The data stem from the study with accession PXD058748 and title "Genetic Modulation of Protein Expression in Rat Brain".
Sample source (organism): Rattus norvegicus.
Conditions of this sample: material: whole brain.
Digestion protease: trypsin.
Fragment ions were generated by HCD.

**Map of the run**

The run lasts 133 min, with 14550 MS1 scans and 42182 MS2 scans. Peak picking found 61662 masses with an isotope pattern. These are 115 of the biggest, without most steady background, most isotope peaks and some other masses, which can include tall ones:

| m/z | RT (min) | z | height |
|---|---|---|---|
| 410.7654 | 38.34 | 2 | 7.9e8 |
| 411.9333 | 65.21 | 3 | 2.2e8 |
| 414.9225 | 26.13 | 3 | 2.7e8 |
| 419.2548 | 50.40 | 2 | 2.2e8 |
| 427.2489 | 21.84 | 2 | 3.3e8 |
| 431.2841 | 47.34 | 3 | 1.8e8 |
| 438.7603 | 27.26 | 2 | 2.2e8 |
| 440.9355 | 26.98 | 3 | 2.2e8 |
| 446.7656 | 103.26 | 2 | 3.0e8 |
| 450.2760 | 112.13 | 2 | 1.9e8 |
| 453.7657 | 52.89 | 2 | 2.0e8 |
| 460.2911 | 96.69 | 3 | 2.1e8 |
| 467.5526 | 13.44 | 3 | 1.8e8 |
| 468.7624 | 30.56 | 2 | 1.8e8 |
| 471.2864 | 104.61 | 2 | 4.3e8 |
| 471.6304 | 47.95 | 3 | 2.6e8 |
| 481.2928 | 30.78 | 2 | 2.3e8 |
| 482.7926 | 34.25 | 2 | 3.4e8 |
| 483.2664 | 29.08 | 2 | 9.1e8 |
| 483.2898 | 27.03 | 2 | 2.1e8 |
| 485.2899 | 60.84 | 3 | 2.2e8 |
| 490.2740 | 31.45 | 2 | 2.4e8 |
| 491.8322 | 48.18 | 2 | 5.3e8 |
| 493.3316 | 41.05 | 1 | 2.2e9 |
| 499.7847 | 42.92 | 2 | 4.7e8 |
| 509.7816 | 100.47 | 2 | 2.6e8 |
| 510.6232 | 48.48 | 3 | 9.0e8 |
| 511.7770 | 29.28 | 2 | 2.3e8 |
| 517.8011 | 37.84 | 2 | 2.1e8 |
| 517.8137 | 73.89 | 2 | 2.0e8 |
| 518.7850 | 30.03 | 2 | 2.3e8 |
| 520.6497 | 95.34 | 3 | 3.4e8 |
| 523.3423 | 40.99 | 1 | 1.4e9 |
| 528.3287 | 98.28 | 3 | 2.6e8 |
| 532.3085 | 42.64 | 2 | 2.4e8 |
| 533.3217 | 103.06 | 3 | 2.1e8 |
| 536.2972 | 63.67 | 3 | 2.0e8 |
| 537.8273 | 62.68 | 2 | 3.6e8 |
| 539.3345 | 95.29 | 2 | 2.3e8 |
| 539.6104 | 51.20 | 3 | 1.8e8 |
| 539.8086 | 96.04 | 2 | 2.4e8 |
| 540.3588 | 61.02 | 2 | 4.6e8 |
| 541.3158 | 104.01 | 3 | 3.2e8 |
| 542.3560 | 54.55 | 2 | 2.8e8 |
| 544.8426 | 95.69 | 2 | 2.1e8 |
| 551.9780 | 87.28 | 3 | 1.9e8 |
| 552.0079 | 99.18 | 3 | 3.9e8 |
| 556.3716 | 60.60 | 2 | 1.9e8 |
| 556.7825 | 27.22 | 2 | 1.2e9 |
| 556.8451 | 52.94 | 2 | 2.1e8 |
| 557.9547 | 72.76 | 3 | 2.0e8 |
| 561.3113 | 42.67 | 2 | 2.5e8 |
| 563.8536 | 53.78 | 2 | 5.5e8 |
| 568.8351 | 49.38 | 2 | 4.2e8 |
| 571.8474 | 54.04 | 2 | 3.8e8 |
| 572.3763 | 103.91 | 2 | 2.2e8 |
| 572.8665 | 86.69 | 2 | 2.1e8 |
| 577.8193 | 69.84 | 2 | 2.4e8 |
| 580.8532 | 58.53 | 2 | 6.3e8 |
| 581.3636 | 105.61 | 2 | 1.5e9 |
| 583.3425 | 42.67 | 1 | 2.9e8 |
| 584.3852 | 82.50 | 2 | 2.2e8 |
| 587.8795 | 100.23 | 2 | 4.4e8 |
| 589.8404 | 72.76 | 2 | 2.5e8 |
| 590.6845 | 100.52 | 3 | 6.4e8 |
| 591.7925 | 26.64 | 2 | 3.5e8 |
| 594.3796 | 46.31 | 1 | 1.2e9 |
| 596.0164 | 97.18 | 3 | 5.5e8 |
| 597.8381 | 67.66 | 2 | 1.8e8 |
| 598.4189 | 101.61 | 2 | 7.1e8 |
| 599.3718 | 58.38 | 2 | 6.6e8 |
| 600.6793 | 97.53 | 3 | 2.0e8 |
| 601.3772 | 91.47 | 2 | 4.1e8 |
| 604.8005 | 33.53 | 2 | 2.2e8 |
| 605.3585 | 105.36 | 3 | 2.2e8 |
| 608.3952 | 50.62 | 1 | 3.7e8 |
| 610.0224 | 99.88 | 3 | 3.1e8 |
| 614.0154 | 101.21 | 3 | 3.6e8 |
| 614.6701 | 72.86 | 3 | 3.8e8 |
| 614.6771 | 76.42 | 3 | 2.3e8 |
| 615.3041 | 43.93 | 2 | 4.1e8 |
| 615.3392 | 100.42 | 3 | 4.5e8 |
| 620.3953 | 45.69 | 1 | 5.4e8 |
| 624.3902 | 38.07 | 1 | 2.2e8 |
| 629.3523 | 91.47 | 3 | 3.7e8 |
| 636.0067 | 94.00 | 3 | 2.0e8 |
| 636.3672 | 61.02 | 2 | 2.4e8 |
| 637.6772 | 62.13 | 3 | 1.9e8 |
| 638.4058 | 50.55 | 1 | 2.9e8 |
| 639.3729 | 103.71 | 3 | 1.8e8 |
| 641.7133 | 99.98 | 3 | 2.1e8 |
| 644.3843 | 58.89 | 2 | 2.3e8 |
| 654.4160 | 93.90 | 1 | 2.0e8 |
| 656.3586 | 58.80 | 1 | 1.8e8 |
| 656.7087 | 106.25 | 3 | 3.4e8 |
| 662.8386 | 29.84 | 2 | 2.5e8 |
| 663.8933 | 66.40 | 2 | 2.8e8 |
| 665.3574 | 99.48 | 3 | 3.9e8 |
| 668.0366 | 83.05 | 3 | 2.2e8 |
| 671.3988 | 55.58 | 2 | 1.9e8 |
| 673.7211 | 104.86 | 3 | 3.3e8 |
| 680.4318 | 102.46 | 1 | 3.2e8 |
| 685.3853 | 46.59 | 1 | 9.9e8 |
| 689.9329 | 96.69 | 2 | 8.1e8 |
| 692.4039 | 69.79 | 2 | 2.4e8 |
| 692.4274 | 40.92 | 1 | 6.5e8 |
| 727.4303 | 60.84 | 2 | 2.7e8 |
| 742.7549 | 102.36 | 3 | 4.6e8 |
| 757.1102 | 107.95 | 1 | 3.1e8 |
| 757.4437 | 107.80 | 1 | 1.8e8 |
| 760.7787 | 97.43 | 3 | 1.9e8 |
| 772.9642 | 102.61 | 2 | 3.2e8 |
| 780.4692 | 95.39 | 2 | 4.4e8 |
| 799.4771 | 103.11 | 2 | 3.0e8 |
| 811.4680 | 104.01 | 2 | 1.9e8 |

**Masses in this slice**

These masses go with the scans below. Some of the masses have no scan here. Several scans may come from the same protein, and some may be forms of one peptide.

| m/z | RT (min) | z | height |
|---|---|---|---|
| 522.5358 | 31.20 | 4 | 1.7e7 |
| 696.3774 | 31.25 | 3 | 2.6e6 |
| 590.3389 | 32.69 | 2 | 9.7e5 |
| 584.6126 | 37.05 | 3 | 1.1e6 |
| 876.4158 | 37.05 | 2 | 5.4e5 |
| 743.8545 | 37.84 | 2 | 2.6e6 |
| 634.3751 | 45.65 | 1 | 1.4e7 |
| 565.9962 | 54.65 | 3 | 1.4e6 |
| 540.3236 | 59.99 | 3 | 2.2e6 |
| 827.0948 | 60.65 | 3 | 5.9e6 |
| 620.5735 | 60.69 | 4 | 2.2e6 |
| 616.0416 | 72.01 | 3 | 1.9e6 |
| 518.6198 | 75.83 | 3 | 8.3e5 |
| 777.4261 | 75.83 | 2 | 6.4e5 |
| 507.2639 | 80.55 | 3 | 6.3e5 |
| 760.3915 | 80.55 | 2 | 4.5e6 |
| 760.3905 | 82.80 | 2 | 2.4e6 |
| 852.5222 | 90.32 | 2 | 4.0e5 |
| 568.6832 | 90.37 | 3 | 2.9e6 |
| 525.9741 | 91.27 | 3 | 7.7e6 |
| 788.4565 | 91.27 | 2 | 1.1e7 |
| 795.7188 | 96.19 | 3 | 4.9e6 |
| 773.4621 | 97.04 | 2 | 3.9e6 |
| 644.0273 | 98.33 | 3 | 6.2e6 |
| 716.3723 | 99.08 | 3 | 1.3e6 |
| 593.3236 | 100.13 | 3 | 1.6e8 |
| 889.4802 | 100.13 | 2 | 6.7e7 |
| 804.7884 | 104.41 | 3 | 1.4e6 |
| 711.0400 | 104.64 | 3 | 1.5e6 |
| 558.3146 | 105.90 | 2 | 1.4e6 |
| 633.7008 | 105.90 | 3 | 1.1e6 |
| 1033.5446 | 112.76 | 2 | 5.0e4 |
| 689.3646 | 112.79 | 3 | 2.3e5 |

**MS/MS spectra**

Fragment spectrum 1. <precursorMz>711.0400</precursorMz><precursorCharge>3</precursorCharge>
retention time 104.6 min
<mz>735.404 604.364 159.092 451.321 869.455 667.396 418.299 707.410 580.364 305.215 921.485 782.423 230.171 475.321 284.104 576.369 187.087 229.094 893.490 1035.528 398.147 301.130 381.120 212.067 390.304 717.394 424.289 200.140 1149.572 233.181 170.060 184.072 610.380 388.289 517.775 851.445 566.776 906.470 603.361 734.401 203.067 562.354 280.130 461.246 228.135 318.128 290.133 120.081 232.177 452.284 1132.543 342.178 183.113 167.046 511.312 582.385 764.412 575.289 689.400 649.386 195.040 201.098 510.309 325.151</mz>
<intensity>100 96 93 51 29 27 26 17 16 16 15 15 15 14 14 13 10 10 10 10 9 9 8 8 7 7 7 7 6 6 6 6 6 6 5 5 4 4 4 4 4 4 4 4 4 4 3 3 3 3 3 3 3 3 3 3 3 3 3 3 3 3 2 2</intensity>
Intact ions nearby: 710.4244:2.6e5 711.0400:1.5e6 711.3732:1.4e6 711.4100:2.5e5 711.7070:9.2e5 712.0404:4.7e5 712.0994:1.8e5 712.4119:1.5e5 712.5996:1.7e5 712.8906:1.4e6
Rank 1: (+304.21)-LGEMWNNLSDSEK(+304.21)
Probability: 99%
From: High mobility group box 3 like 1 (Hmgb3, A0A0G2JVF5)
Peak labels: [(159.092, "imm W"), (200.140, "internal NL-CO"), (201.098, "internal NN-CO"), (203.067, "internal SD"), (228.135, "internal NL"), (229.094, "internal NN"), (290.133, "internal MW-CO"), (301.130, "internal WN"), (305.215, "tag ion"), (318.128, "internal MW"), (342.178, "internal NNL"), (390.304, "a_1"), (418.299, "b_1"), (451.321, "y_1"), (475.321, "b_2"), (562.354, "y_2-H2O"), (576.369, "a_3"), (580.364, "y_2"), (604.364, "b_3"), (649.386, "y_3-H2O"), (667.396, "y_3"), (707.410, "a_4"), (717.394, "b_4-H2O"), (735.404, "b_4"), (764.412, "y_4-H2O"), (782.423, "y_4"), (851.445, "y_5-H2O"), (869.455, "y_5"), (893.490, "a_5"), (921.485, "b_5"), (1035.528, "b_6"), (1132.543, "b_7-NH3"), (1149.572, "b_7")]

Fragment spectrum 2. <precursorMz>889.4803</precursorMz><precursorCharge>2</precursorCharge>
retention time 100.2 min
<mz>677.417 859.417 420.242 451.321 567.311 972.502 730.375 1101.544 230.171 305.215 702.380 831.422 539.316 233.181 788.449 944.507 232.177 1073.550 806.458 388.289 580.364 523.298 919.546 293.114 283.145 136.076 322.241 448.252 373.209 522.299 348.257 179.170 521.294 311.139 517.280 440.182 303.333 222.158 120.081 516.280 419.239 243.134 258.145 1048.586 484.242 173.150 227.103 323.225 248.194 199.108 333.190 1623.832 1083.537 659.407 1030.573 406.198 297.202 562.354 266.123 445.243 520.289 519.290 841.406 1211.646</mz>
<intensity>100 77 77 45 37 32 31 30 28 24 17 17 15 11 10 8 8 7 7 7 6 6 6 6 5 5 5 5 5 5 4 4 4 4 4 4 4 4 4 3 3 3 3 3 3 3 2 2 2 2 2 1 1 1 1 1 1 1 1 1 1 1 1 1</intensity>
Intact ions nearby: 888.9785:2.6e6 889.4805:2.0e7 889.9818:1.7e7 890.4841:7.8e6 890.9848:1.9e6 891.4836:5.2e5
Rank 1: (+304.21)-DFYELEPEK(+304.21)
Probability: 99%
From: Glycogen phosphorylase, brain form (Pygb, P53534)
Peak labels: [(120.081, "imm F"), (136.076, "imm Y"), (199.108, "internal EP-CO"), (227.103, "internal EP"), (243.134, "internal EL"), (283.145, "internal FY-CO"), (293.114, "internal YE"), (305.215, "tag ion"), (311.139, "internal FY"), (406.198, "internal YEL"), (420.242, "b_1"), (440.182, "internal FYE"), (451.321, "y_1"), (516.280, "y_6-NH3^2"), (539.316, "a_2"), (562.354, "y_2-H2O"), (567.311, "b_2"), (580.364, "y_2"), (659.407, "y_3-H2O"), (677.417, "y_3"), (702.380, "a_3"), (730.375, "b_3"), (788.449, "y_4-H2O"), (806.458, "y_4"), (831.422, "a_4"), (841.406, "b_4-H2O"), (859.417, "b_4"), (919.546, "y_5"), (944.507, "a_5"), (972.502, "b_5"), (1030.573, "y_6-H2O"), (1048.586, "y_6"), (1073.550, "a_6"), (1083.537, "b_6-H2O"), (1101.544, "b_6"), (1211.646, "y_7")]

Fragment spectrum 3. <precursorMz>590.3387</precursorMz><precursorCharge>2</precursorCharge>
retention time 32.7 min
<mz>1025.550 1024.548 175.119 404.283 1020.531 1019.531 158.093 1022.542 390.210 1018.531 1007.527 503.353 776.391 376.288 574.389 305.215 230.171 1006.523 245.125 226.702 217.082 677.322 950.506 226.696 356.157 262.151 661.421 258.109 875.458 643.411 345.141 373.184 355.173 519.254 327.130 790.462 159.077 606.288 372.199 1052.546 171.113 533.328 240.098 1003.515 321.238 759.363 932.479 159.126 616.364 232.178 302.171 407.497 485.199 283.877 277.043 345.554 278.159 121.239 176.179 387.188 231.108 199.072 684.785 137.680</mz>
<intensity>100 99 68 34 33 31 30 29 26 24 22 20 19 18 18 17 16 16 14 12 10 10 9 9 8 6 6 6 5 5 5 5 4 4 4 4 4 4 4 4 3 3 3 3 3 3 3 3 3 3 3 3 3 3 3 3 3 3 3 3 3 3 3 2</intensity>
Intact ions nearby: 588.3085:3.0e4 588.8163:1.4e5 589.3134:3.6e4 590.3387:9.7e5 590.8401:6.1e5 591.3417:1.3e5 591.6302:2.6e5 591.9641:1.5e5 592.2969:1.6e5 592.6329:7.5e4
Rank 1: (+304.21)-VVASEQSR
Probability: 99%
From: Phosphomevalonate kinase (Pmvk, F7FJH6)
Peak labels: [(158.093, "y_1-NH3"), (175.119, "y_1"), (245.125, "y_2-NH3"), (262.151, "y_2"), (305.215, "tag ion"), (327.130, "internal SEQ-H2O"), (345.141, "internal SEQ"), (372.199, "y_3-H2O"), (373.184, "y_3-NH3"), (376.288, "a_1"), (387.188, "internal VASE"), (390.210, "y_3"), (404.283, "b_1"), (503.353, "b_2"), (519.254, "y_4"), (574.389, "b_3"), (606.288, "y_5"), (643.411, "b_4-H2O"), (661.421, "b_4"), (677.322, "y_6"), (759.363, "y_7-NH3"), (776.391, "y_7"), (790.462, "b_5")]

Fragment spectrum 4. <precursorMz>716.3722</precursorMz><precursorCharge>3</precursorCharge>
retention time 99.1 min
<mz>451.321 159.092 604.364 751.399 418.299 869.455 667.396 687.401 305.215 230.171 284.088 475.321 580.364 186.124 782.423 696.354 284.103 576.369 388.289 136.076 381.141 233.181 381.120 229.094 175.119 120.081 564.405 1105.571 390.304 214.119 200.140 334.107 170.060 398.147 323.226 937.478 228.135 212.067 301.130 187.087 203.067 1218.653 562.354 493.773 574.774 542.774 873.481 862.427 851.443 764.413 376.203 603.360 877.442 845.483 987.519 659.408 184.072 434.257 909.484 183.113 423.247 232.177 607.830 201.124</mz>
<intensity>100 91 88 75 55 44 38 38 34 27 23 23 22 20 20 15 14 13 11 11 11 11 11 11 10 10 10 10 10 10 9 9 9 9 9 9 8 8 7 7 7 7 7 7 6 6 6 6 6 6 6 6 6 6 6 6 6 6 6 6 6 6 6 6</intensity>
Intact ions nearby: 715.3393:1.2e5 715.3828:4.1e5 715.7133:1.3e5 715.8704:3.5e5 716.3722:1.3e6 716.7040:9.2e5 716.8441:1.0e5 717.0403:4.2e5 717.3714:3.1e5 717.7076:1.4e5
Compared with scan 1, the neutral mass is about 16.00 Da heavier. Recurring here: scan 1's b_1, b_2, b_3, y_1, y_2, y_3, y_4 and y_5. Moved by the same mass: that scan's b_4 to 751.399, b_5 to 937.478.
Rank 1: (+304.21)-LGEM(+15.99)WNNLSDSEK(+304.21)
Probability: 99%
From: High mobility group box 3 like 1 (Hmgb3, A0A0G2JVF5)
Peak labels: [(159.092, "imm W"), (183.113, "internal LS-H2O"), (200.140, "internal NL-CO"), (201.124, "internal LS"), (203.067, "internal SD"), (228.135, "internal NL"), (229.094, "internal NN"), (301.130, "internal WN"), (305.215, "tag ion"), (334.107, "internal GEM(+15.99)"), (390.304, "a_1"), (418.299, "b_1"), (451.321, "y_1"), (475.321, "b_2"), (562.354, "y_2-H2O"), (576.369, "a_3"), (580.364, "y_2"), (604.364, "b_3"), (667.396, "y_3"), (687.401, "b_4-CH4SO"), (751.399, "b_4"), (764.413, "y_4-H2O"), (782.423, "y_4"), (851.443, "y_5-H2O"), (869.455, "y_5"), (873.481, "b_5-CH4SO"), (909.484, "a_5"), (937.478, "b_5"), (987.519, "b_6-CH4SO")]

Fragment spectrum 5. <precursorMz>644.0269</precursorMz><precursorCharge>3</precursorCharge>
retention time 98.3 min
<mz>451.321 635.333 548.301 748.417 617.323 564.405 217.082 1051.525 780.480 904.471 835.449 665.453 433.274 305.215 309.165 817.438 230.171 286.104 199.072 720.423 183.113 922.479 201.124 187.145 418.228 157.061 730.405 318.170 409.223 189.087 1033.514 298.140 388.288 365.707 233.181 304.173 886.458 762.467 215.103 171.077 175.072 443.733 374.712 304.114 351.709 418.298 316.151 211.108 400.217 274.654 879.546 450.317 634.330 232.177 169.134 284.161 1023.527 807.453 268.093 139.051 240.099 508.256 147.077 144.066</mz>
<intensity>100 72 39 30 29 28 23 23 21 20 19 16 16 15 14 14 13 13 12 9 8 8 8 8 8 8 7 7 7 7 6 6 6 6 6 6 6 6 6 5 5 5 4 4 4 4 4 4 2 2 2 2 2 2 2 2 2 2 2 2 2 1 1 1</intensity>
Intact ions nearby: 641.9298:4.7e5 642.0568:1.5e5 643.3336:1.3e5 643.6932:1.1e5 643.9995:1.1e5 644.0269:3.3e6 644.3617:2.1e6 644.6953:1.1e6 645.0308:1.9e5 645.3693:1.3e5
Rank 1: (+304.21)-QDSLSSEVDTLK(+304.21)
Probability: 99%
From: Golgin A3 (Golga3, D3ZLD5)
Peak labels: [(147.077, "internal SS-CO"), (157.061, "internal SS-H2O"), (175.072, "internal SS"), (183.113, "internal SL-H2O"), (189.087, "internal SE-CO"), (199.072, "internal SE-H2O"), (201.124, "internal SL"), (215.103, "internal VD"), (217.082, "internal SE"), (286.104, "internal SSE-H2O"), (298.140, "internal DSL-H2O"), (304.114, "internal SSE"), (305.215, "tag ion"), (316.151, "internal DSL"), (433.274, "b_1"), (451.321, "y_1"), (548.301, "b_2"), (564.405, "y_2"), (617.323, "b_3-H2O"), (635.333, "b_3"), (665.453, "y_3"), (720.423, "a_4"), (730.405, "b_4-H2O"), (748.417, "b_4"), (762.467, "y_4-H2O"), (780.480, "y_4"), (807.453, "a_5"), (817.438, "b_5-H2O"), (835.449, "b_5"), (879.546, "y_5"), (904.471, "b_6-H2O"), (922.479, "b_6"), (1023.527, "a_7"), (1033.514, "b_7-H2O"), (1051.525, "b_7")]

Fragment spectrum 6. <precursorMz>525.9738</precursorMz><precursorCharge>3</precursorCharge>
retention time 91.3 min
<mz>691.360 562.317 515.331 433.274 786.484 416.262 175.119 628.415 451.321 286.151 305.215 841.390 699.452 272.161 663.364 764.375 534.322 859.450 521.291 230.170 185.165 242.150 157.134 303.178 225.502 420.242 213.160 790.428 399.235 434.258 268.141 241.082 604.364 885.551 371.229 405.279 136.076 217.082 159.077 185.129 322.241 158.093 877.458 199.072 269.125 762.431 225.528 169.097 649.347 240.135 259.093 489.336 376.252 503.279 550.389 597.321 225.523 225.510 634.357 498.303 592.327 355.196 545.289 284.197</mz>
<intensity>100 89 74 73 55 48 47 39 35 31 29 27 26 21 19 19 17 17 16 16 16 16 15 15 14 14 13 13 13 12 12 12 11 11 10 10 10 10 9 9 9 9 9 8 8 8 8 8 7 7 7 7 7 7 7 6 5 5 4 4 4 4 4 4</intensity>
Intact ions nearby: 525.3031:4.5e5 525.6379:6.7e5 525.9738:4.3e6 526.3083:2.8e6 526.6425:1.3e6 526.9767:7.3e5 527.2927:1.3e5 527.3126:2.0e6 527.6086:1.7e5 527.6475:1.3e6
Rank 1: (+304.21)-QEEVSAIVIQR
Probability: 99%
From: Sodium channel protein type 2 subunit alpha (Scn2a, P04775)
Peak labels: [(157.134, "internal AI-CO"), (158.093, "y_1-NH3"), (159.077, "internal SA"), (175.119, "y_1"), (185.129, "internal AI"), (185.165, "internal IV-CO"), (213.160, "internal IV"), (241.082, "internal EE-H2O"), (242.150, "internal IQ"), (259.093, "internal EE"), (272.161, "internal SAI"), (284.197, "internal AIV"), (286.151, "y_2-NH3"), (303.178, "y_2"), (305.215, "tag ion"), (371.229, "internal VSAI"), (399.235, "y_3-NH3"), (405.279, "a_1"), (416.262, "y_3"), (433.274, "b_1"), (498.303, "y_4-NH3"), (515.331, "y_4"), (534.322, "a_2"), (545.289, "b_2-NH3"), (562.317, "b_2"), (628.415, "y_5"), (663.364, "a_3"), (691.360, "b_3"), (699.452, "y_6"), (762.431, "a_4"), (786.484, "y_7"), (790.428, "b_4"), (859.450, "b_5-H2O"), (877.458, "b_5"), (885.551, "y_8")]

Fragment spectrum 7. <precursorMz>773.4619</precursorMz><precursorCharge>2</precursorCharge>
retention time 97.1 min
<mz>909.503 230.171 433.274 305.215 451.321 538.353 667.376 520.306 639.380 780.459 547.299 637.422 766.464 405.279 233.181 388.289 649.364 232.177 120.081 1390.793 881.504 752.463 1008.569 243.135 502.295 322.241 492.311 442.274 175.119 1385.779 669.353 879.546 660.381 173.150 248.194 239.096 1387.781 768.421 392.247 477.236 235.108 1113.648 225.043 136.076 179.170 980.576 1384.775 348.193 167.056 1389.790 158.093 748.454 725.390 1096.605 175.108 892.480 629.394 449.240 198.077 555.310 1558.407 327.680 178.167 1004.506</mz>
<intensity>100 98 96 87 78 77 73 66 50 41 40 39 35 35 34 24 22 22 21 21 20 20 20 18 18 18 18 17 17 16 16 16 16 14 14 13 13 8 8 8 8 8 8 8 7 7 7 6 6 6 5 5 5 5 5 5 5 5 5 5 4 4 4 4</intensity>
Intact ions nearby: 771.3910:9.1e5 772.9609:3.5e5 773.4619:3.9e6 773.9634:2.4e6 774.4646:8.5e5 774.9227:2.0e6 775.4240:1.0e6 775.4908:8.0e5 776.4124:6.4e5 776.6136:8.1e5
Rank 1: (+304.21)-QSFIEVSK(+304.21)
Probability: 99%
From: Ras-related protein R-Ras (Rras, D3Z8L7)
Peak labels: [(120.081, "imm F"), (235.108, "internal SF"), (243.135, "internal IE"), (305.215, "tag ion"), (348.193, "internal SFI"), (405.279, "a_1"), (433.274, "b_1"), (451.321, "y_1"), (477.236, "internal SFIE"), (492.311, "a_2"), (502.295, "b_2-H2O"), (520.306, "b_2"), (538.353, "y_2"), (637.422, "y_3"), (639.380, "a_3"), (649.364, "b_3-H2O"), (667.376, "b_3"), (748.454, "y_4-H2O"), (752.463, "a_4"), (766.464, "y_4"), (780.459, "b_4"), (879.546, "y_5"), (881.504, "a_5"), (892.480, "b_5-NH3"), (909.503, "b_5"), (980.576, "a_6"), (1008.569, "b_6"), (1113.648, "y_7")]

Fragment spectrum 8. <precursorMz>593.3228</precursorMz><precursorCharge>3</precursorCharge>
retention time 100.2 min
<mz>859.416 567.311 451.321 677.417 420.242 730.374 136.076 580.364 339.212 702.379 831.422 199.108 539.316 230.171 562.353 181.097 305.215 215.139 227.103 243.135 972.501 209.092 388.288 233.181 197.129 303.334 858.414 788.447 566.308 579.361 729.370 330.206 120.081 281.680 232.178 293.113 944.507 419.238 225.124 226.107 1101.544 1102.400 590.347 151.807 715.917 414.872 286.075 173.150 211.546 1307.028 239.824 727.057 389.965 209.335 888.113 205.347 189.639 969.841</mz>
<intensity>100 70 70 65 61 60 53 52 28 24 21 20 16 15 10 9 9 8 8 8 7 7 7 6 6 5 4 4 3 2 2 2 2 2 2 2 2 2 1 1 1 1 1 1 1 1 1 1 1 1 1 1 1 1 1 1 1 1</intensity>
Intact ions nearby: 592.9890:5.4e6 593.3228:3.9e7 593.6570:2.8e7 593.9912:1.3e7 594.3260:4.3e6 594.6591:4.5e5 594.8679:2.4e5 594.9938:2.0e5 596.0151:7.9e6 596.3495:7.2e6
The same neutral mass as scan 2, at another charge and at about the same time. Shared peaks include scan 2's b_2, b_3, b_4, b_5, b_6, y_1, y_2 and y_3.
Rank 1: (+304.21)-DFYELEPEK(+304.21)
Probability: 99%
From: Glycogen phosphorylase, brain form (Pygb, P53534)
Peak labels: [(120.081, "imm F"), (136.076, "imm Y"), (199.108, "internal EP-CO"), (209.092, "internal EP-H2O"), (215.139, "internal EL-CO"), (225.124, "internal EL-H2O"), (227.103, "internal EP"), (243.135, "internal EL"), (281.680, "y_2-H2O^2"), (293.113, "internal YE"), (305.215, "tag ion"), (330.206, "y_3-H2O^2"), (339.212, "y_3^2"), (420.242, "b_1"), (451.321, "y_1"), (539.316, "a_2"), (562.353, "y_2-H2O"), (567.311, "b_2"), (580.364, "y_2"), (677.417, "y_3"), (702.379, "a_3"), (730.374, "b_3"), (788.447, "y_4-H2O"), (831.422, "a_4"), (859.416, "b_4"), (944.507, "a_5"), (972.501, "b_5"), (1101.544, "b_6")]

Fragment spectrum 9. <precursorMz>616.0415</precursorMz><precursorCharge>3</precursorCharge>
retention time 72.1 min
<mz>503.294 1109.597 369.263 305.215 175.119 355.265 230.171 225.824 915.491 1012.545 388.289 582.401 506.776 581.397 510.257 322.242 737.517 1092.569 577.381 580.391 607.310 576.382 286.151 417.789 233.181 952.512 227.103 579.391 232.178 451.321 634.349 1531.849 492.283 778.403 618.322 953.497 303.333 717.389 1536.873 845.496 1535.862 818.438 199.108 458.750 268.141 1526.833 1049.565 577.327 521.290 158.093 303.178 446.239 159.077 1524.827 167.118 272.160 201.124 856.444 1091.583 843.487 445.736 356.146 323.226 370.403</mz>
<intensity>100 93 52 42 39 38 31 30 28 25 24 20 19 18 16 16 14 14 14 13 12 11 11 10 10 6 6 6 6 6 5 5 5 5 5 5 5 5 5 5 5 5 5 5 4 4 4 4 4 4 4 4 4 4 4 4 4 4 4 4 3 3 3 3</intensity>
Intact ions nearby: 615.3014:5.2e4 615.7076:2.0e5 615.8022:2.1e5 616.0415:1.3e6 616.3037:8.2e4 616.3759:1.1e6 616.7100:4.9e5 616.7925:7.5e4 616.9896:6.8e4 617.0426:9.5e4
Rank 1: (+304.21)-K(+304.21)PPPTVDSLQR
Probability: 99%
From: Teneurin transmembrane protein 1 (Tenm1, A0ABK0LR19)
Peak labels: [(158.093, "y_1-NH3"), (175.119, "y_1"), (199.108, "internal PT"), (201.124, "internal TV"), (286.151, "y_2-NH3"), (303.178, "y_2"), (305.215, "tag ion"), (369.263, "b_1^2"), (417.789, "b_2^2"), (492.283, "internal PPPTV"), (503.294, "y_4"), (506.776, "y_9^2"), (510.257, "internal PPTVD"), (607.310, "internal PPPTVD"), (618.322, "y_5"), (717.389, "y_6"), (737.517, "b_1"), (818.438, "y_7"), (915.491, "y_8"), (1012.545, "y_9"), (1091.583, "y_10-H2O"), (1092.569, "y_10-NH3"), (1109.597, "y_10")]

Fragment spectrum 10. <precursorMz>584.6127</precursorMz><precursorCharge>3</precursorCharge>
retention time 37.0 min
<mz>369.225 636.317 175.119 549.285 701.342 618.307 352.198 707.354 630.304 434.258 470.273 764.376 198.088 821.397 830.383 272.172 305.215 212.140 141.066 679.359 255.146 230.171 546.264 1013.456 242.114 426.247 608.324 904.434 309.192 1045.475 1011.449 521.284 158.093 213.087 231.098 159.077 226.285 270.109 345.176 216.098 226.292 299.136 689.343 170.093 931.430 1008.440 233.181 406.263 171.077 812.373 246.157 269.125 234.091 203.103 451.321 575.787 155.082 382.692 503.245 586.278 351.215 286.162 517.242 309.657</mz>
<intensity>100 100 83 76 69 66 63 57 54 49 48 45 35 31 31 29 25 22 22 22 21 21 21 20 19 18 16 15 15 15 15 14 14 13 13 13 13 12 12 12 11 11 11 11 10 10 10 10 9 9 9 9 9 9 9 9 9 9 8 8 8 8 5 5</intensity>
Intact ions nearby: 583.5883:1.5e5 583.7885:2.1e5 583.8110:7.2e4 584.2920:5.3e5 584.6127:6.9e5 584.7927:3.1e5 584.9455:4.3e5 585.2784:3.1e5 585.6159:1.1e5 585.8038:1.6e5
Rank 1: (+304.21)-EDSAGGTEAC(+57.02)TPPR
Probability: 99%
From: Microtubule-associated serine/threonine-protein kinase 1 (Mast1, Q810W7)
Peak labels: [(141.066, "internal SA-H2O"), (158.093, "y_1-NH3"), (159.077, "internal SA"), (175.119, "y_1"), (198.088, "internal SAG-H2O"), (203.103, "internal TE-CO"), (213.087, "internal TE-H2O"), (216.098, "internal SAG"), (231.098, "internal TE"), (255.146, "y_2-NH3"), (272.172, "y_2"), (305.215, "tag ion"), (351.215, "y_3-H2O"), (352.198, "y_3-NH3"), (369.225, "y_3"), (406.263, "a_1"), (434.258, "b_1"), (470.273, "y_4"), (521.284, "a_2"), (549.285, "b_2"), (608.324, "a_3"), (618.307, "b_3-H2O"), (630.304, "y_5"), (636.317, "b_3"), (679.359, "a_4"), (689.343, "b_4-H2O"), (701.342, "y_6"), (707.354, "b_4"), (764.376, "b_5"), (812.373, "y_7-H2O"), (821.397, "b_6"), (830.383, "y_7"), (904.434, "b_7-H2O"), (931.430, "y_8"), (1045.475, "y_10")]

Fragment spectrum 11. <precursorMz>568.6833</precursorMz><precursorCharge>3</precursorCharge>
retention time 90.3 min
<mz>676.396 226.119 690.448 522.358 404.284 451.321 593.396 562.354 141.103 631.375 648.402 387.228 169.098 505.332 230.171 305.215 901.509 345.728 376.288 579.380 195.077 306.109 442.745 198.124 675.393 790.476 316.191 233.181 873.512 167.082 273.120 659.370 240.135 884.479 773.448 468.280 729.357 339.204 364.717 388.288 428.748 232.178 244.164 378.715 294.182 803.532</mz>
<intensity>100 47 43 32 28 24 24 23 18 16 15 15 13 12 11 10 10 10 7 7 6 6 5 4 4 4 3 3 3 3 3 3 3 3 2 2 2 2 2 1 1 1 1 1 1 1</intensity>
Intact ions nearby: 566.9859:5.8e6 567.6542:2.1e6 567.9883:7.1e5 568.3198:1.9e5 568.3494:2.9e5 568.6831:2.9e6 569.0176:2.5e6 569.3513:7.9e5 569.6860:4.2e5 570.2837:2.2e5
Rank 1: (+304.21)-VTGNPQLPAAK(+304.21)
Probability: 99%
From: Polyamine oxidase (Paox, A0A8I6AEP5)
Peak labels: [(141.103, "internal PA-CO"), (169.098, "internal PA"), (198.124, "internal PQ-CO"), (226.119, "internal PQ"), (240.135, "internal PAA"), (273.120, "internal TGN"), (305.215, "tag ion"), (339.204, "internal PQL"), (345.728, "y_4^2"), (376.288, "a_1"), (404.284, "b_1"), (451.321, "y_1"), (505.332, "b_2"), (522.358, "y_2"), (562.354, "b_3"), (593.396, "y_3"), (648.402, "a_4"), (659.370, "b_4-NH3"), (676.396, "b_4"), (690.448, "y_4"), (773.448, "b_5"), (803.532, "y_5"), (873.512, "a_6"), (884.479, "b_6-NH3"), (901.509, "b_6")]

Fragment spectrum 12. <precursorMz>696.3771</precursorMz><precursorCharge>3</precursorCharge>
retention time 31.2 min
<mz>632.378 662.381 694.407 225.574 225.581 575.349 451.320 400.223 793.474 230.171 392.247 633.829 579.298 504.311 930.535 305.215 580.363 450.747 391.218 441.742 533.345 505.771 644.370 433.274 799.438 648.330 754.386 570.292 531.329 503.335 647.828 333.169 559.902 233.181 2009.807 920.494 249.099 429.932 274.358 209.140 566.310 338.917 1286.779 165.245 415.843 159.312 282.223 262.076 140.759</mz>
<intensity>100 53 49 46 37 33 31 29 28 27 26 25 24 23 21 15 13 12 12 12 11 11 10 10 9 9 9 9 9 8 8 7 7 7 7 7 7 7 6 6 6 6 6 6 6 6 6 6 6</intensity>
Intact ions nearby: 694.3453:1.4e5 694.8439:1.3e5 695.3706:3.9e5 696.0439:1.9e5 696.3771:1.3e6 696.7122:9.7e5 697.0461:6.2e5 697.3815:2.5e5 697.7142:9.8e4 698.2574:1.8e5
Rank 1: (+304.21)-GAAASHTQEHVNEK(+304.21)
Probability: 99%
From: Calpastatin (Cast, P27321)
Peak labels: [(305.215, "tag ion"), (391.218, "b_6-H2O^2"), (400.223, "b_6^2"), (433.274, "b_2"), (441.742, "b_7-H2O^2"), (450.747, "b_7^2"), (451.320, "y_1"), (504.311, "b_3"), (505.771, "b_8-H2O^2"), (570.292, "b_9-H2O^2"), (575.349, "b_4"), (579.298, "b_9^2"), (580.363, "y_2"), (644.370, "b_5-H2O"), (647.828, "b_10^2"), (648.330, "b_10^2+i"), (662.381, "b_5"), (694.407, "y_3"), (754.386, "b_12^2"), (793.474, "y_4"), (799.438, "b_6"), (930.535, "y_5")]

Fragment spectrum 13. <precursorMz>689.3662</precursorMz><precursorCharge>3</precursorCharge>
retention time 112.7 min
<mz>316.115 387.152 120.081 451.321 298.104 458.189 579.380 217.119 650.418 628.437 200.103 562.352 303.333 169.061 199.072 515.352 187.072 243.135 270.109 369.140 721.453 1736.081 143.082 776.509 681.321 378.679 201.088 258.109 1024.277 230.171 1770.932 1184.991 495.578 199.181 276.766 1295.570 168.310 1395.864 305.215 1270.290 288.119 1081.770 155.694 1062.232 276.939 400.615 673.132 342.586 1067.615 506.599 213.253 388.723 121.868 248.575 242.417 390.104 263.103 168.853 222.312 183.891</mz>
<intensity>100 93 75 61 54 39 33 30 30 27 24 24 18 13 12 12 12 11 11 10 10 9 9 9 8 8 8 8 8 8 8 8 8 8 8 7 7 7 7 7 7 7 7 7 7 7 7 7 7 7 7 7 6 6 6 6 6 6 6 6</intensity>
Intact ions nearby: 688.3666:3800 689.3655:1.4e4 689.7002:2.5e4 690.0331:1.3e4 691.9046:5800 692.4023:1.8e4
Rank 1: (+42.01)-GSEAAQLLEAADFAAQK(+304.21)
Probability: 99%
From: Guanosine-3',5'-bis(diphosphate) 3'-pyrophosphohydrolase MESH1 (Hddc3, A6JCA5)
Peak labels: [(120.081, "imm F"), (143.082, "internal AA"), (169.061, "b_2-H2O"), (187.072, "b_2"), (200.103, "internal AQ"), (201.088, "internal EA"), (243.135, "internal LE"), (258.109, "internal AAD"), (263.103, "internal DF"), (288.119, "a_3"), (298.104, "b_3-H2O"), (305.215, "tag ion"), (316.115, "b_3"), (369.140, "b_4-H2O"), (387.152, "b_4"), (451.321, "y_1"), (458.189, "b_5"), (562.352, "y_2-NH3"), (579.380, "y_2"), (650.418, "y_3"), (681.321, "b_7-H2O"), (721.453, "y_4")]

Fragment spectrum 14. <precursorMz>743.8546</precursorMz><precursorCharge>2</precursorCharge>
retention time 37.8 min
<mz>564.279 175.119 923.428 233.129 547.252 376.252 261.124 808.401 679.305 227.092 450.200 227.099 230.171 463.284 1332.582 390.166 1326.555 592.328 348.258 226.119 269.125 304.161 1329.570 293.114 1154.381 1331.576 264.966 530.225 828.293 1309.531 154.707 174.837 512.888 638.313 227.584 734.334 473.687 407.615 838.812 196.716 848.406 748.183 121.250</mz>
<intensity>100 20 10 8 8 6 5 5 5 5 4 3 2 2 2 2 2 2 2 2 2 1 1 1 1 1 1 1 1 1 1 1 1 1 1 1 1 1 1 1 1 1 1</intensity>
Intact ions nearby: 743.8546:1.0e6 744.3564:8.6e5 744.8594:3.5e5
Rank 1: (+304.21)-ASETDDPYER
Probability: 99%
From: Oxysterol-binding protein (Osbpl6, A6HMH4)
Peak labels: [(175.119, "y_1"), (233.129, "internal PY-CO"), (261.124, "internal PY"), (293.114, "internal YE"), (304.161, "y_2"), (348.258, "a_1"), (376.252, "b_1"), (390.166, "internal PYE"), (450.200, "y_3-NH3"), (463.284, "b_2"), (547.252, "y_4-NH3"), (564.279, "y_4"), (592.328, "b_3"), (679.305, "y_5"), (808.401, "b_5"), (923.428, "b_6")]

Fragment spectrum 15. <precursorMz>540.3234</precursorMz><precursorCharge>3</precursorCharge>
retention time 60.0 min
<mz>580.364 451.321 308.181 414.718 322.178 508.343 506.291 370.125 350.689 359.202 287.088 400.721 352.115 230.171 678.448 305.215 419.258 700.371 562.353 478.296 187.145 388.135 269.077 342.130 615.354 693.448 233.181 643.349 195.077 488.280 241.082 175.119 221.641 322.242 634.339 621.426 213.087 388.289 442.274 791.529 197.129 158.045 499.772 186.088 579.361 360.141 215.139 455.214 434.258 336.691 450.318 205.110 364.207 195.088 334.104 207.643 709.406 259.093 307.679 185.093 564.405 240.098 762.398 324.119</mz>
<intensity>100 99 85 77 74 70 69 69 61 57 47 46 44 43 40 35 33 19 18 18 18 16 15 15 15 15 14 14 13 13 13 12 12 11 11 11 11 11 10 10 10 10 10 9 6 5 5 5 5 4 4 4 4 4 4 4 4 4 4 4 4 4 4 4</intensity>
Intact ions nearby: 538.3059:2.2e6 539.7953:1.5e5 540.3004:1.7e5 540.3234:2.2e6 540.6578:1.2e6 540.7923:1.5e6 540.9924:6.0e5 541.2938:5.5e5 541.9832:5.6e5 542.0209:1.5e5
Rank 1: (+304.21)-NSHGQLGLGK(+304.21)
Probability: 99%
From: Hect domain and RLD 3 (Predicted), isoform CRA_a (Herc3, A6K140)
Peak labels: [(186.088, "internal GQ"), (195.088, "internal HG"), (305.215, "tag ion"), (322.178, "b_3^2"), (350.689, "b_4^2"), (414.718, "b_5^2"), (419.258, "b_1"), (451.321, "y_1"), (478.296, "a_2"), (488.280, "b_2-H2O"), (499.772, "b_7^2"), (506.291, "b_2"), (508.343, "y_2"), (615.354, "a_3"), (621.426, "y_3"), (643.349, "b_3"), (678.448, "y_4"), (700.371, "b_4"), (791.529, "y_5")]

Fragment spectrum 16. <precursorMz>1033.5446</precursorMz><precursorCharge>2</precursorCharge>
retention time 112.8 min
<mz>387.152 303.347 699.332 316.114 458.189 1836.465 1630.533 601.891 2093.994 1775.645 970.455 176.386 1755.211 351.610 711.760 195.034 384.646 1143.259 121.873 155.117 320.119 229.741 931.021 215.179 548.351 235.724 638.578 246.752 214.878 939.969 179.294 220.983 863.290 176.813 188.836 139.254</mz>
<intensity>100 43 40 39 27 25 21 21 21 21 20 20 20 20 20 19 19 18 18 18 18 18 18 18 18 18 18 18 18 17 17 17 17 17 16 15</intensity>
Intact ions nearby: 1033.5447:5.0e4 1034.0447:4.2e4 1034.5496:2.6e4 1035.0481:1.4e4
Same neutral mass as scan 13, in a different charge state and at about the same time. The peaks in common include that scan's b_3, b_4 and b_5.
Rank 1: (+42.01)-GSEAAQLLEAADFAAQK(+304.21)
Probability: 90%
From: Guanosine-3',5'-bis(diphosphate) 3'-pyrophosphohydrolase MESH1 (Hddc3, A6JCA5)
Peak labels: [(316.114, "b_3"), (387.152, "b_4"), (458.189, "b_5"), (699.332, "b_7")]

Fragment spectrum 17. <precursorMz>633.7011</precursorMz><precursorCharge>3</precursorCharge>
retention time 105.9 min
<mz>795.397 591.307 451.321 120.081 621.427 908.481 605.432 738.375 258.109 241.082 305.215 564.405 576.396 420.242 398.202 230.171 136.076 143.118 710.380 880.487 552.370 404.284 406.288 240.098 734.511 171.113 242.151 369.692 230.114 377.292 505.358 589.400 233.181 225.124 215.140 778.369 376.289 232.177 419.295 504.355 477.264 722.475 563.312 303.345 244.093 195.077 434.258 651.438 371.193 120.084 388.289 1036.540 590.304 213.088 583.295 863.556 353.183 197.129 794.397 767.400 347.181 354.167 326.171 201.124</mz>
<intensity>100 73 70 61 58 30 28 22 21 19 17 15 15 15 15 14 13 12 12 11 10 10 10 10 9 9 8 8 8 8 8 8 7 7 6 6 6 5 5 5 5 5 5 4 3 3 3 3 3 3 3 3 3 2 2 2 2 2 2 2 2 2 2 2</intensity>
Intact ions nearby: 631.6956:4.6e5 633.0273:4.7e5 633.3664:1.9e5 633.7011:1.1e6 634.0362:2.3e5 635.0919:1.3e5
Rank 1: (+304.21)-DGNFGLQELGLK(+304.21)
Probability: 99%
From: Receptor tyrosine-protein kinase erbB-4 (Erbb4, Q62956)
Peak labels: [(120.081, "imm F"), (143.118, "internal GL-CO"), (171.113, "internal GL"), (230.114, "internal QE-CO"), (240.098, "internal QE-H2O"), (242.151, "internal LQ"), (258.109, "internal QE"), (305.215, "tag ion"), (353.183, "internal LQE-H2O"), (371.193, "internal LQE"), (420.242, "b_1"), (451.321, "y_1"), (477.264, "b_2"), (563.312, "a_3"), (564.405, "y_2"), (591.307, "b_3"), (621.427, "y_3"), (710.380, "a_4"), (734.511, "y_4"), (738.375, "b_4"), (767.400, "a_5"), (778.369, "b_5-NH3"), (795.397, "b_5"), (863.556, "y_5"), (880.487, "a_6"), (908.481, "b_6"), (1036.540, "b_7")]

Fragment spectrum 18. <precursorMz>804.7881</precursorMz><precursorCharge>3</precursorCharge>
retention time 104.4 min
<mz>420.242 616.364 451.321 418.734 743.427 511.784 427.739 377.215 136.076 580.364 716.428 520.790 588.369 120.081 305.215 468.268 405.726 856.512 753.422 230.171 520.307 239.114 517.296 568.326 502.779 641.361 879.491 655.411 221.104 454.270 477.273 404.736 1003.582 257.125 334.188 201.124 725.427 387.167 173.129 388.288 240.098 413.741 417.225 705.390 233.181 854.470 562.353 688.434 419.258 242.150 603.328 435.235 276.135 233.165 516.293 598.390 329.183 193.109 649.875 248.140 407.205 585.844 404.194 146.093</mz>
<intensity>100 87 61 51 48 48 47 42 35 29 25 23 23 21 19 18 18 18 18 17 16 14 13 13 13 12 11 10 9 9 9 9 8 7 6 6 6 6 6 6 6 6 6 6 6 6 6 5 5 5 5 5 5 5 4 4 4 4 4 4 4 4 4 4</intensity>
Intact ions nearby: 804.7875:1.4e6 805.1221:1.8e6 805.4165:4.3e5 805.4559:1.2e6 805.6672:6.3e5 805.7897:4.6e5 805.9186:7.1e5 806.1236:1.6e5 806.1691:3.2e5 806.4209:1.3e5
Rank 1: (+304.21)-DPVHTVSLQQFIYEK(+304.21)
Probability: 99%
From: Importin N-terminal domain-containing protein (Ipo11, A0ABK0LEZ4)
Peak labels: [(120.081, "imm F"), (136.076, "imm Y"), (173.129, "internal TV-CO"), (201.124, "internal TV"), (221.104, "internal HT-H2O"), (239.114, "internal HT"), (242.150, "internal LQ"), (248.140, "internal QF-CO"), (257.125, "internal QQ"), (276.135, "internal QF"), (305.215, "tag ion"), (329.183, "internal SLQ"), (334.188, "internal PVH"), (377.215, "b_4^2"), (404.194, "internal QQF"), (418.734, "b_5-H2O^2"), (420.242, "b_1"), (427.739, "b_5^2"), (435.235, "internal PVHT"), (451.321, "y_1"), (468.268, "b_6-H2O^2"), (477.273, "b_6^2"), (511.784, "b_7-H2O^2"), (517.296, "b_2"), (520.790, "b_7^2"), (562.353, "y_2-H2O"), (568.326, "b_8-H2O^2"), (580.364, "y_2"), (588.369, "a_3"), (616.364, "b_3"), (641.361, "b_9^2"), (705.390, "b_10^2"), (725.427, "a_4"), (743.427, "y_3"), (753.422, "b_4"), (854.470, "b_5"), (856.512, "y_4"), (1003.582, "y_5")]

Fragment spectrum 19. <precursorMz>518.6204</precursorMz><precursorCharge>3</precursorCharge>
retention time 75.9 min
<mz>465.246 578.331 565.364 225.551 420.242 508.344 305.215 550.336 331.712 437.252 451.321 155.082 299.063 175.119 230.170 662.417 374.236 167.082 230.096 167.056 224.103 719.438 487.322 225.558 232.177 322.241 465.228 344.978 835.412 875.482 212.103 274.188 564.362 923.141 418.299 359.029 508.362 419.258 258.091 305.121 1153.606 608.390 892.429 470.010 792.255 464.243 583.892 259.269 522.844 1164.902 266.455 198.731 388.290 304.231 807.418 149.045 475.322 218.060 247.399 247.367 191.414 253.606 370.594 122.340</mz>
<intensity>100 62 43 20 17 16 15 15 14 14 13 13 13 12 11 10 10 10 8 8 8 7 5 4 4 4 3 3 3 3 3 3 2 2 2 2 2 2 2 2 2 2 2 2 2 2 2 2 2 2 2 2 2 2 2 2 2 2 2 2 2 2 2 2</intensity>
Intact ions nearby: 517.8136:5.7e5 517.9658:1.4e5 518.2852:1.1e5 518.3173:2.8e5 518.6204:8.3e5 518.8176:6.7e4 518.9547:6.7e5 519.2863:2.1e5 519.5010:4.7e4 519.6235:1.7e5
Rank 1: (+304.21)-C(+57.02)LPC(+57.02)GPGGK(+304.21)
Probability: 99%
From: Oxytocin-neurophysin 1 (Oxt, P01179) (or a close relative)
Peak labels: [(155.082, "internal GP"), (212.103, "internal GPG"), (218.060, "internal C(+57.02)G"), (230.096, "internal PC(+57.02)-CO"), (258.091, "internal PC(+57.02)"), (305.215, "tag ion"), (331.712, "y_4^2"), (437.252, "a_1"), (451.321, "y_1"), (465.246, "b_1"), (508.344, "y_2"), (550.336, "a_2"), (565.364, "y_3"), (578.331, "b_2"), (662.417, "y_4"), (719.438, "y_5"), (807.418, "a_4"), (835.412, "b_4"), (892.429, "b_5")]

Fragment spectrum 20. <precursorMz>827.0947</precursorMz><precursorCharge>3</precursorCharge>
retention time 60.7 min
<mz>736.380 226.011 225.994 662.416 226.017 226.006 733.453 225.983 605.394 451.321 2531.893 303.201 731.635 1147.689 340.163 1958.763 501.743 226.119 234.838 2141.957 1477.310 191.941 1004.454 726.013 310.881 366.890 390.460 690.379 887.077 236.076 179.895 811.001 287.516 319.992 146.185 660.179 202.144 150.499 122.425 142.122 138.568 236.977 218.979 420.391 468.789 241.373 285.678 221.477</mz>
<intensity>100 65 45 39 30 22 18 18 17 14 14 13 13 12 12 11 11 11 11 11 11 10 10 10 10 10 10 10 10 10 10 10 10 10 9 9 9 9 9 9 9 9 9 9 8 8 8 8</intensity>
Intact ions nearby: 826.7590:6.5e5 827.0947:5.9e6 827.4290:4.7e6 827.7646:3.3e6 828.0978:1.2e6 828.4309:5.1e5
Rank 1: (+304.21)-TTGGDPQNSGDVGAGQAGPGK(+304.21)
Probability: 90%
From: CRACD like (Cracdl, A0A8I6AQQ3)
Peak labels: [(226.119, "internal AGP"), (303.201, "y_3^2"), (340.163, "internal PQN"), (451.321, "y_1"), (605.394, "y_3"), (662.416, "y_4"), (733.453, "y_5"), (736.380, "b_5")]

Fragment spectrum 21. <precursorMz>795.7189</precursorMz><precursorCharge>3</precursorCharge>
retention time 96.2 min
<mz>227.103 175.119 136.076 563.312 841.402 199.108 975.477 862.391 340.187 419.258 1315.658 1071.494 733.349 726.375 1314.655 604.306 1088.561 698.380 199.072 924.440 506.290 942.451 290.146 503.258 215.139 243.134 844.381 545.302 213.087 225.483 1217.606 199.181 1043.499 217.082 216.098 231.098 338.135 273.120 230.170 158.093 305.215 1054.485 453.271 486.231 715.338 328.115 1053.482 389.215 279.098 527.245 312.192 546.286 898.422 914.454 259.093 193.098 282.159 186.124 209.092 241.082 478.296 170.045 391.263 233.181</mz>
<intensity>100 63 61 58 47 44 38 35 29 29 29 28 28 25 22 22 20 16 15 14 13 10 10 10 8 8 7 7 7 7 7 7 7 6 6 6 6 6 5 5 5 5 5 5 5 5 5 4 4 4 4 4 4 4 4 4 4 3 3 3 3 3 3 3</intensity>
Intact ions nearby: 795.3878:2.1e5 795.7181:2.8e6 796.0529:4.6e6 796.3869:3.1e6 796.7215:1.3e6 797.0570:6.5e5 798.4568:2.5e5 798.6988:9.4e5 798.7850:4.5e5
Rank 1: (+304.21)-NSGYDTEPEIIEETNVDR
Probability: 99%
From: RIKEN cDNA D430041D05 gene like (G2, A0A8I6GJS5)
Peak labels: [(136.076, "imm Y"), (158.093, "y_1-NH3"), (175.119, "y_1"), (199.072, "internal DT-H2O"), (199.108, "internal EP-CO"), (209.092, "internal EP-H2O"), (213.087, "internal TE-H2O"), (215.139, "internal EI-CO"), (216.098, "internal TN"), (217.082, "internal DT"), (227.103, "internal EP"), (231.098, "internal TE"), (241.082, "internal EE-H2O"), (243.134, "internal EI"), (259.093, "internal EE"), (273.120, "y_2-NH3"), (279.098, "internal YD"), (290.146, "y_2"), (305.215, "tag ion"), (340.187, "internal PEI"), (389.215, "y_3"), (391.263, "a_1"), (419.258, "b_1"), (453.271, "internal PEII"), (478.296, "a_2"), (486.231, "y_4-NH3"), (503.258, "y_4"), (506.290, "b_2"), (545.302, "b_3-H2O"), (546.286, "b_3-NH3"), (563.312, "b_3"), (604.306, "y_5"), (698.380, "a_4"), (715.338, "y_6-H2O"), (726.375, "b_4"), (733.349, "y_6"), (841.402, "b_5"), (844.381, "y_7-H2O"), (862.391, "y_7"), (914.454, "a_6"), (924.440, "b_6-H2O"), (942.451, "b_6"), (975.477, "y_8"), (1043.499, "a_7"), (1053.482, "b_7-H2O"), (1054.485, "b_7-H2O+i"), (1071.494, "b_7"), (1088.561, "y_9"), (1217.606, "y_10"), (1314.655, "y_11"), (1315.658, "y_11+i")]

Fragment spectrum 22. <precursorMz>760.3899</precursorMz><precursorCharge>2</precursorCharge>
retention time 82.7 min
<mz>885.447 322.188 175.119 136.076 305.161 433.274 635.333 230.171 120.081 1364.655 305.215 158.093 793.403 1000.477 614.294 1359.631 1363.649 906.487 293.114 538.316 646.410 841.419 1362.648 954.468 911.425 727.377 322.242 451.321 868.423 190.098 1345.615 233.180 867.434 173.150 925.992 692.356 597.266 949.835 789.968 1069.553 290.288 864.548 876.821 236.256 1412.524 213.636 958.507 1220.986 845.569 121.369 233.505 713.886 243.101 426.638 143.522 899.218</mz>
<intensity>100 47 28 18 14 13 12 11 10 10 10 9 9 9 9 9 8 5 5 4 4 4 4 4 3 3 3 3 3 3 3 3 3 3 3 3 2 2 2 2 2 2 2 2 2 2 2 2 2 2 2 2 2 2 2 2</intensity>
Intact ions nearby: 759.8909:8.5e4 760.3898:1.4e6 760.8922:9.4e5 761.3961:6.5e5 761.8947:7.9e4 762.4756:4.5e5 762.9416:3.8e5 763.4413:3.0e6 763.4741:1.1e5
Rank 1: (+304.21)-QSDGTLYEFR
Probability: 99%
From: Nipsnap homolog 3A (C. elegans) (Nipsnap3b, A0A8I6G695)
Peak labels: [(120.081, "imm F"), (136.076, "imm Y"), (158.093, "y_1-NH3"), (175.119, "y_1"), (293.114, "internal YE"), (305.161, "y_2-NH3"), (305.215, "tag ion"), (322.188, "y_2"), (433.274, "b_1"), (597.266, "y_4-NH3"), (614.294, "y_4"), (635.333, "b_3"), (692.356, "b_4"), (727.377, "y_5"), (793.403, "b_5"), (867.434, "y_7-H2O"), (868.423, "y_7-NH3"), (885.447, "y_7"), (906.487, "b_6"), (1000.477, "y_8"), (1069.553, "b_7")]

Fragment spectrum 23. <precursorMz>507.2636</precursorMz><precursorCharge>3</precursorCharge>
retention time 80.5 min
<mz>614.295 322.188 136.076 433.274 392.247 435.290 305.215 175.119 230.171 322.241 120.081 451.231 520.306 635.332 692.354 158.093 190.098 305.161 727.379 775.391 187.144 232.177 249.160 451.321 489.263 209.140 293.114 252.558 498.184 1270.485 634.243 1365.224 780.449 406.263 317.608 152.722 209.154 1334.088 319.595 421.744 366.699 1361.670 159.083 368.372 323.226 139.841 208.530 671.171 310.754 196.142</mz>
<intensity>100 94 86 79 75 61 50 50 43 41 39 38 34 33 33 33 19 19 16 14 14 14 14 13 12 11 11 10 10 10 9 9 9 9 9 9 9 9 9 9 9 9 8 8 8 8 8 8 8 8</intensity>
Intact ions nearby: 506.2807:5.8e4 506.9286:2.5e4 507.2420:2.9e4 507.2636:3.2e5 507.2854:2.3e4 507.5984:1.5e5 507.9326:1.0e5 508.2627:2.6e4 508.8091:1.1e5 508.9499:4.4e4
The same neutral mass as scan 22, in a different charge state, but 2 min earlier. Recurring here: scan 22's b_1, b_3, b_4, y_1, y_2, y_4 and y_5.
Rank 1: (+304.21)-QSDGTLYEFR
Probability: 99%
From: Nipsnap homolog 3A (C. elegans) (Nipsnap3b, A0A8I6G695)
Peak labels: [(120.081, "imm F"), (136.076, "imm Y"), (158.093, "y_1-NH3"), (175.119, "y_1"), (293.114, "internal YE"), (305.161, "y_2-NH3"), (305.215, "tag ion"), (322.188, "y_2"), (433.274, "b_1"), (451.231, "y_3"), (520.306, "b_2"), (614.295, "y_4"), (635.332, "b_3"), (692.354, "b_4"), (727.379, "y_5"), (775.391, "b_5-H2O")]

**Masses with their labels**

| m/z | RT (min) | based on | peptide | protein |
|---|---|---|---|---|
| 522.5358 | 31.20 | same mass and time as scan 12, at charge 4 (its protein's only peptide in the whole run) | (+304.21)-GAAASHTQEHVNEK(+304.21) | Cast (rests on one peptide) |
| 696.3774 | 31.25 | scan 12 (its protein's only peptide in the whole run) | (+304.21)-GAAASHTQEHVNEK(+304.21) | Cast (rests on one peptide) |
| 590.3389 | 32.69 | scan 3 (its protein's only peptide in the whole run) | (+304.21)-VVASEQSR | Pmvk (rests on one peptide) |
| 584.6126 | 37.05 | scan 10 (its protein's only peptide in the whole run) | (+304.21)-EDSAGGTEAC(+57.02)TPPR | Mast1 (rests on one peptide) |
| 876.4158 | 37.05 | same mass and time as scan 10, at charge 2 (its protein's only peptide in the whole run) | (+304.21)-EDSAGGTEAC(+57.02)TPPR | Mast1 (rests on one peptide) |
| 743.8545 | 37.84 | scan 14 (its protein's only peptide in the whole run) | (+304.21)-ASETDDPYER | Osbpl6 (rests on one peptide) |
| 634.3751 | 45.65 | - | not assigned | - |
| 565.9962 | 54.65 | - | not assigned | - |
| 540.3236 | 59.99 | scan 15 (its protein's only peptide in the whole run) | (+304.21)-NSHGQLGLGK(+304.21) | Herc3 (rests on one peptide) |
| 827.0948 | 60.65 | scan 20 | (+304.21)-TTGGDPQNSGDVGAGQAGPGK(+304.21) | Cracdl |
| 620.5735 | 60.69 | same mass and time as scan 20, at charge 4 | (+304.21)-TTGGDPQNSGDVGAGQAGPGK(+304.21) | Cracdl |
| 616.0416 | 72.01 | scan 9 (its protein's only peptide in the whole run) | (+304.21)-K(+304.21)PPPTVDSLQR | Tenm1 (rests on one peptide) |
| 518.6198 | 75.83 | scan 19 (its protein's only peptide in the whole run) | (+304.21)-C(+57.02)LPC(+57.02)GPGGK(+304.21) | Oxt (or a close relative) (rests on one peptide) |
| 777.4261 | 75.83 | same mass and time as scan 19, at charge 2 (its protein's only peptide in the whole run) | (+304.21)-C(+57.02)LPC(+57.02)GPGGK(+304.21) | Oxt (or a close relative) (rests on one peptide) |
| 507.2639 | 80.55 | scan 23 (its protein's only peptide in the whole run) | (+304.21)-QSDGTLYEFR | Nipsnap3b (rests on one peptide) |
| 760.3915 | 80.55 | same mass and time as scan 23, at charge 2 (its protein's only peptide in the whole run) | (+304.21)-QSDGTLYEFR | Nipsnap3b (rests on one peptide) |
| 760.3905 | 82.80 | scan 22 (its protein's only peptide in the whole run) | (+304.21)-QSDGTLYEFR | Nipsnap3b (rests on one peptide) |
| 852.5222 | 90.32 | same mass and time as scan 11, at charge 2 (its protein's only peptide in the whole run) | (+304.21)-VTGNPQLPAAK(+304.21) | Paox (rests on one peptide) |
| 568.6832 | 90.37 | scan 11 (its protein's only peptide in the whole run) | (+304.21)-VTGNPQLPAAK(+304.21) | Paox (rests on one peptide) |
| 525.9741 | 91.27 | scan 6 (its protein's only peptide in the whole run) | (+304.21)-QEEVSAIVIQR | Scn2a (rests on one peptide) |
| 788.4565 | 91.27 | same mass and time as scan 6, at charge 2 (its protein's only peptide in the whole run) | (+304.21)-QEEVSAIVIQR | Scn2a (rests on one peptide) |
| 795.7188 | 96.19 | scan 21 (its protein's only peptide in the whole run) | (+304.21)-NSGYDTEPEIIEETNVDR | RIKEN cDNA D430041D05 gene like (A0A8I6GJS5) (rests on one peptide) |
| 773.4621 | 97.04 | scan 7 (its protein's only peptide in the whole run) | (+304.21)-QSFIEVSK(+304.21) | Rras (rests on one peptide) |
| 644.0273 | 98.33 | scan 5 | (+304.21)-QDSLSSEVDTLK(+304.21) | Golga3 |
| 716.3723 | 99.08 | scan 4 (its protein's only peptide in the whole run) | (+304.21)-LGEM(+15.99)WNNLSDSEK(+304.21) | Hmgb3 (rests on one peptide) |
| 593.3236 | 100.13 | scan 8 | (+304.21)-DFYELEPEK(+304.21) | Pygb |
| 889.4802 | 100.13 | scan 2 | (+304.21)-DFYELEPEK(+304.21) | Pygb |
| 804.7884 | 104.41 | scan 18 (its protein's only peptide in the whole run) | (+304.21)-DPVHTVSLQQFIYEK(+304.21) | Ipo11 (rests on one peptide) |
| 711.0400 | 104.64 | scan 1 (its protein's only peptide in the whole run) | (+304.21)-LGEMWNNLSDSEK(+304.21) | Hmgb3 (rests on one peptide) |
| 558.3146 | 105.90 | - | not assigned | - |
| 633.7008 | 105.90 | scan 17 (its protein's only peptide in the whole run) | (+304.21)-DGNFGLQELGLK(+304.21) | Erbb4 (rests on one peptide) |
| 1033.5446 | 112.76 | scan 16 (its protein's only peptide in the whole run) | (+42.01)-GSEAAQLLEAADFAAQK(+304.21) | Hddc3 (rests on one peptide) |
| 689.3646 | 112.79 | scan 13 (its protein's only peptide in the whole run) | (+42.01)-GSEAAQLLEAADFAAQK(+304.21) | Hddc3 (rests on one peptide) |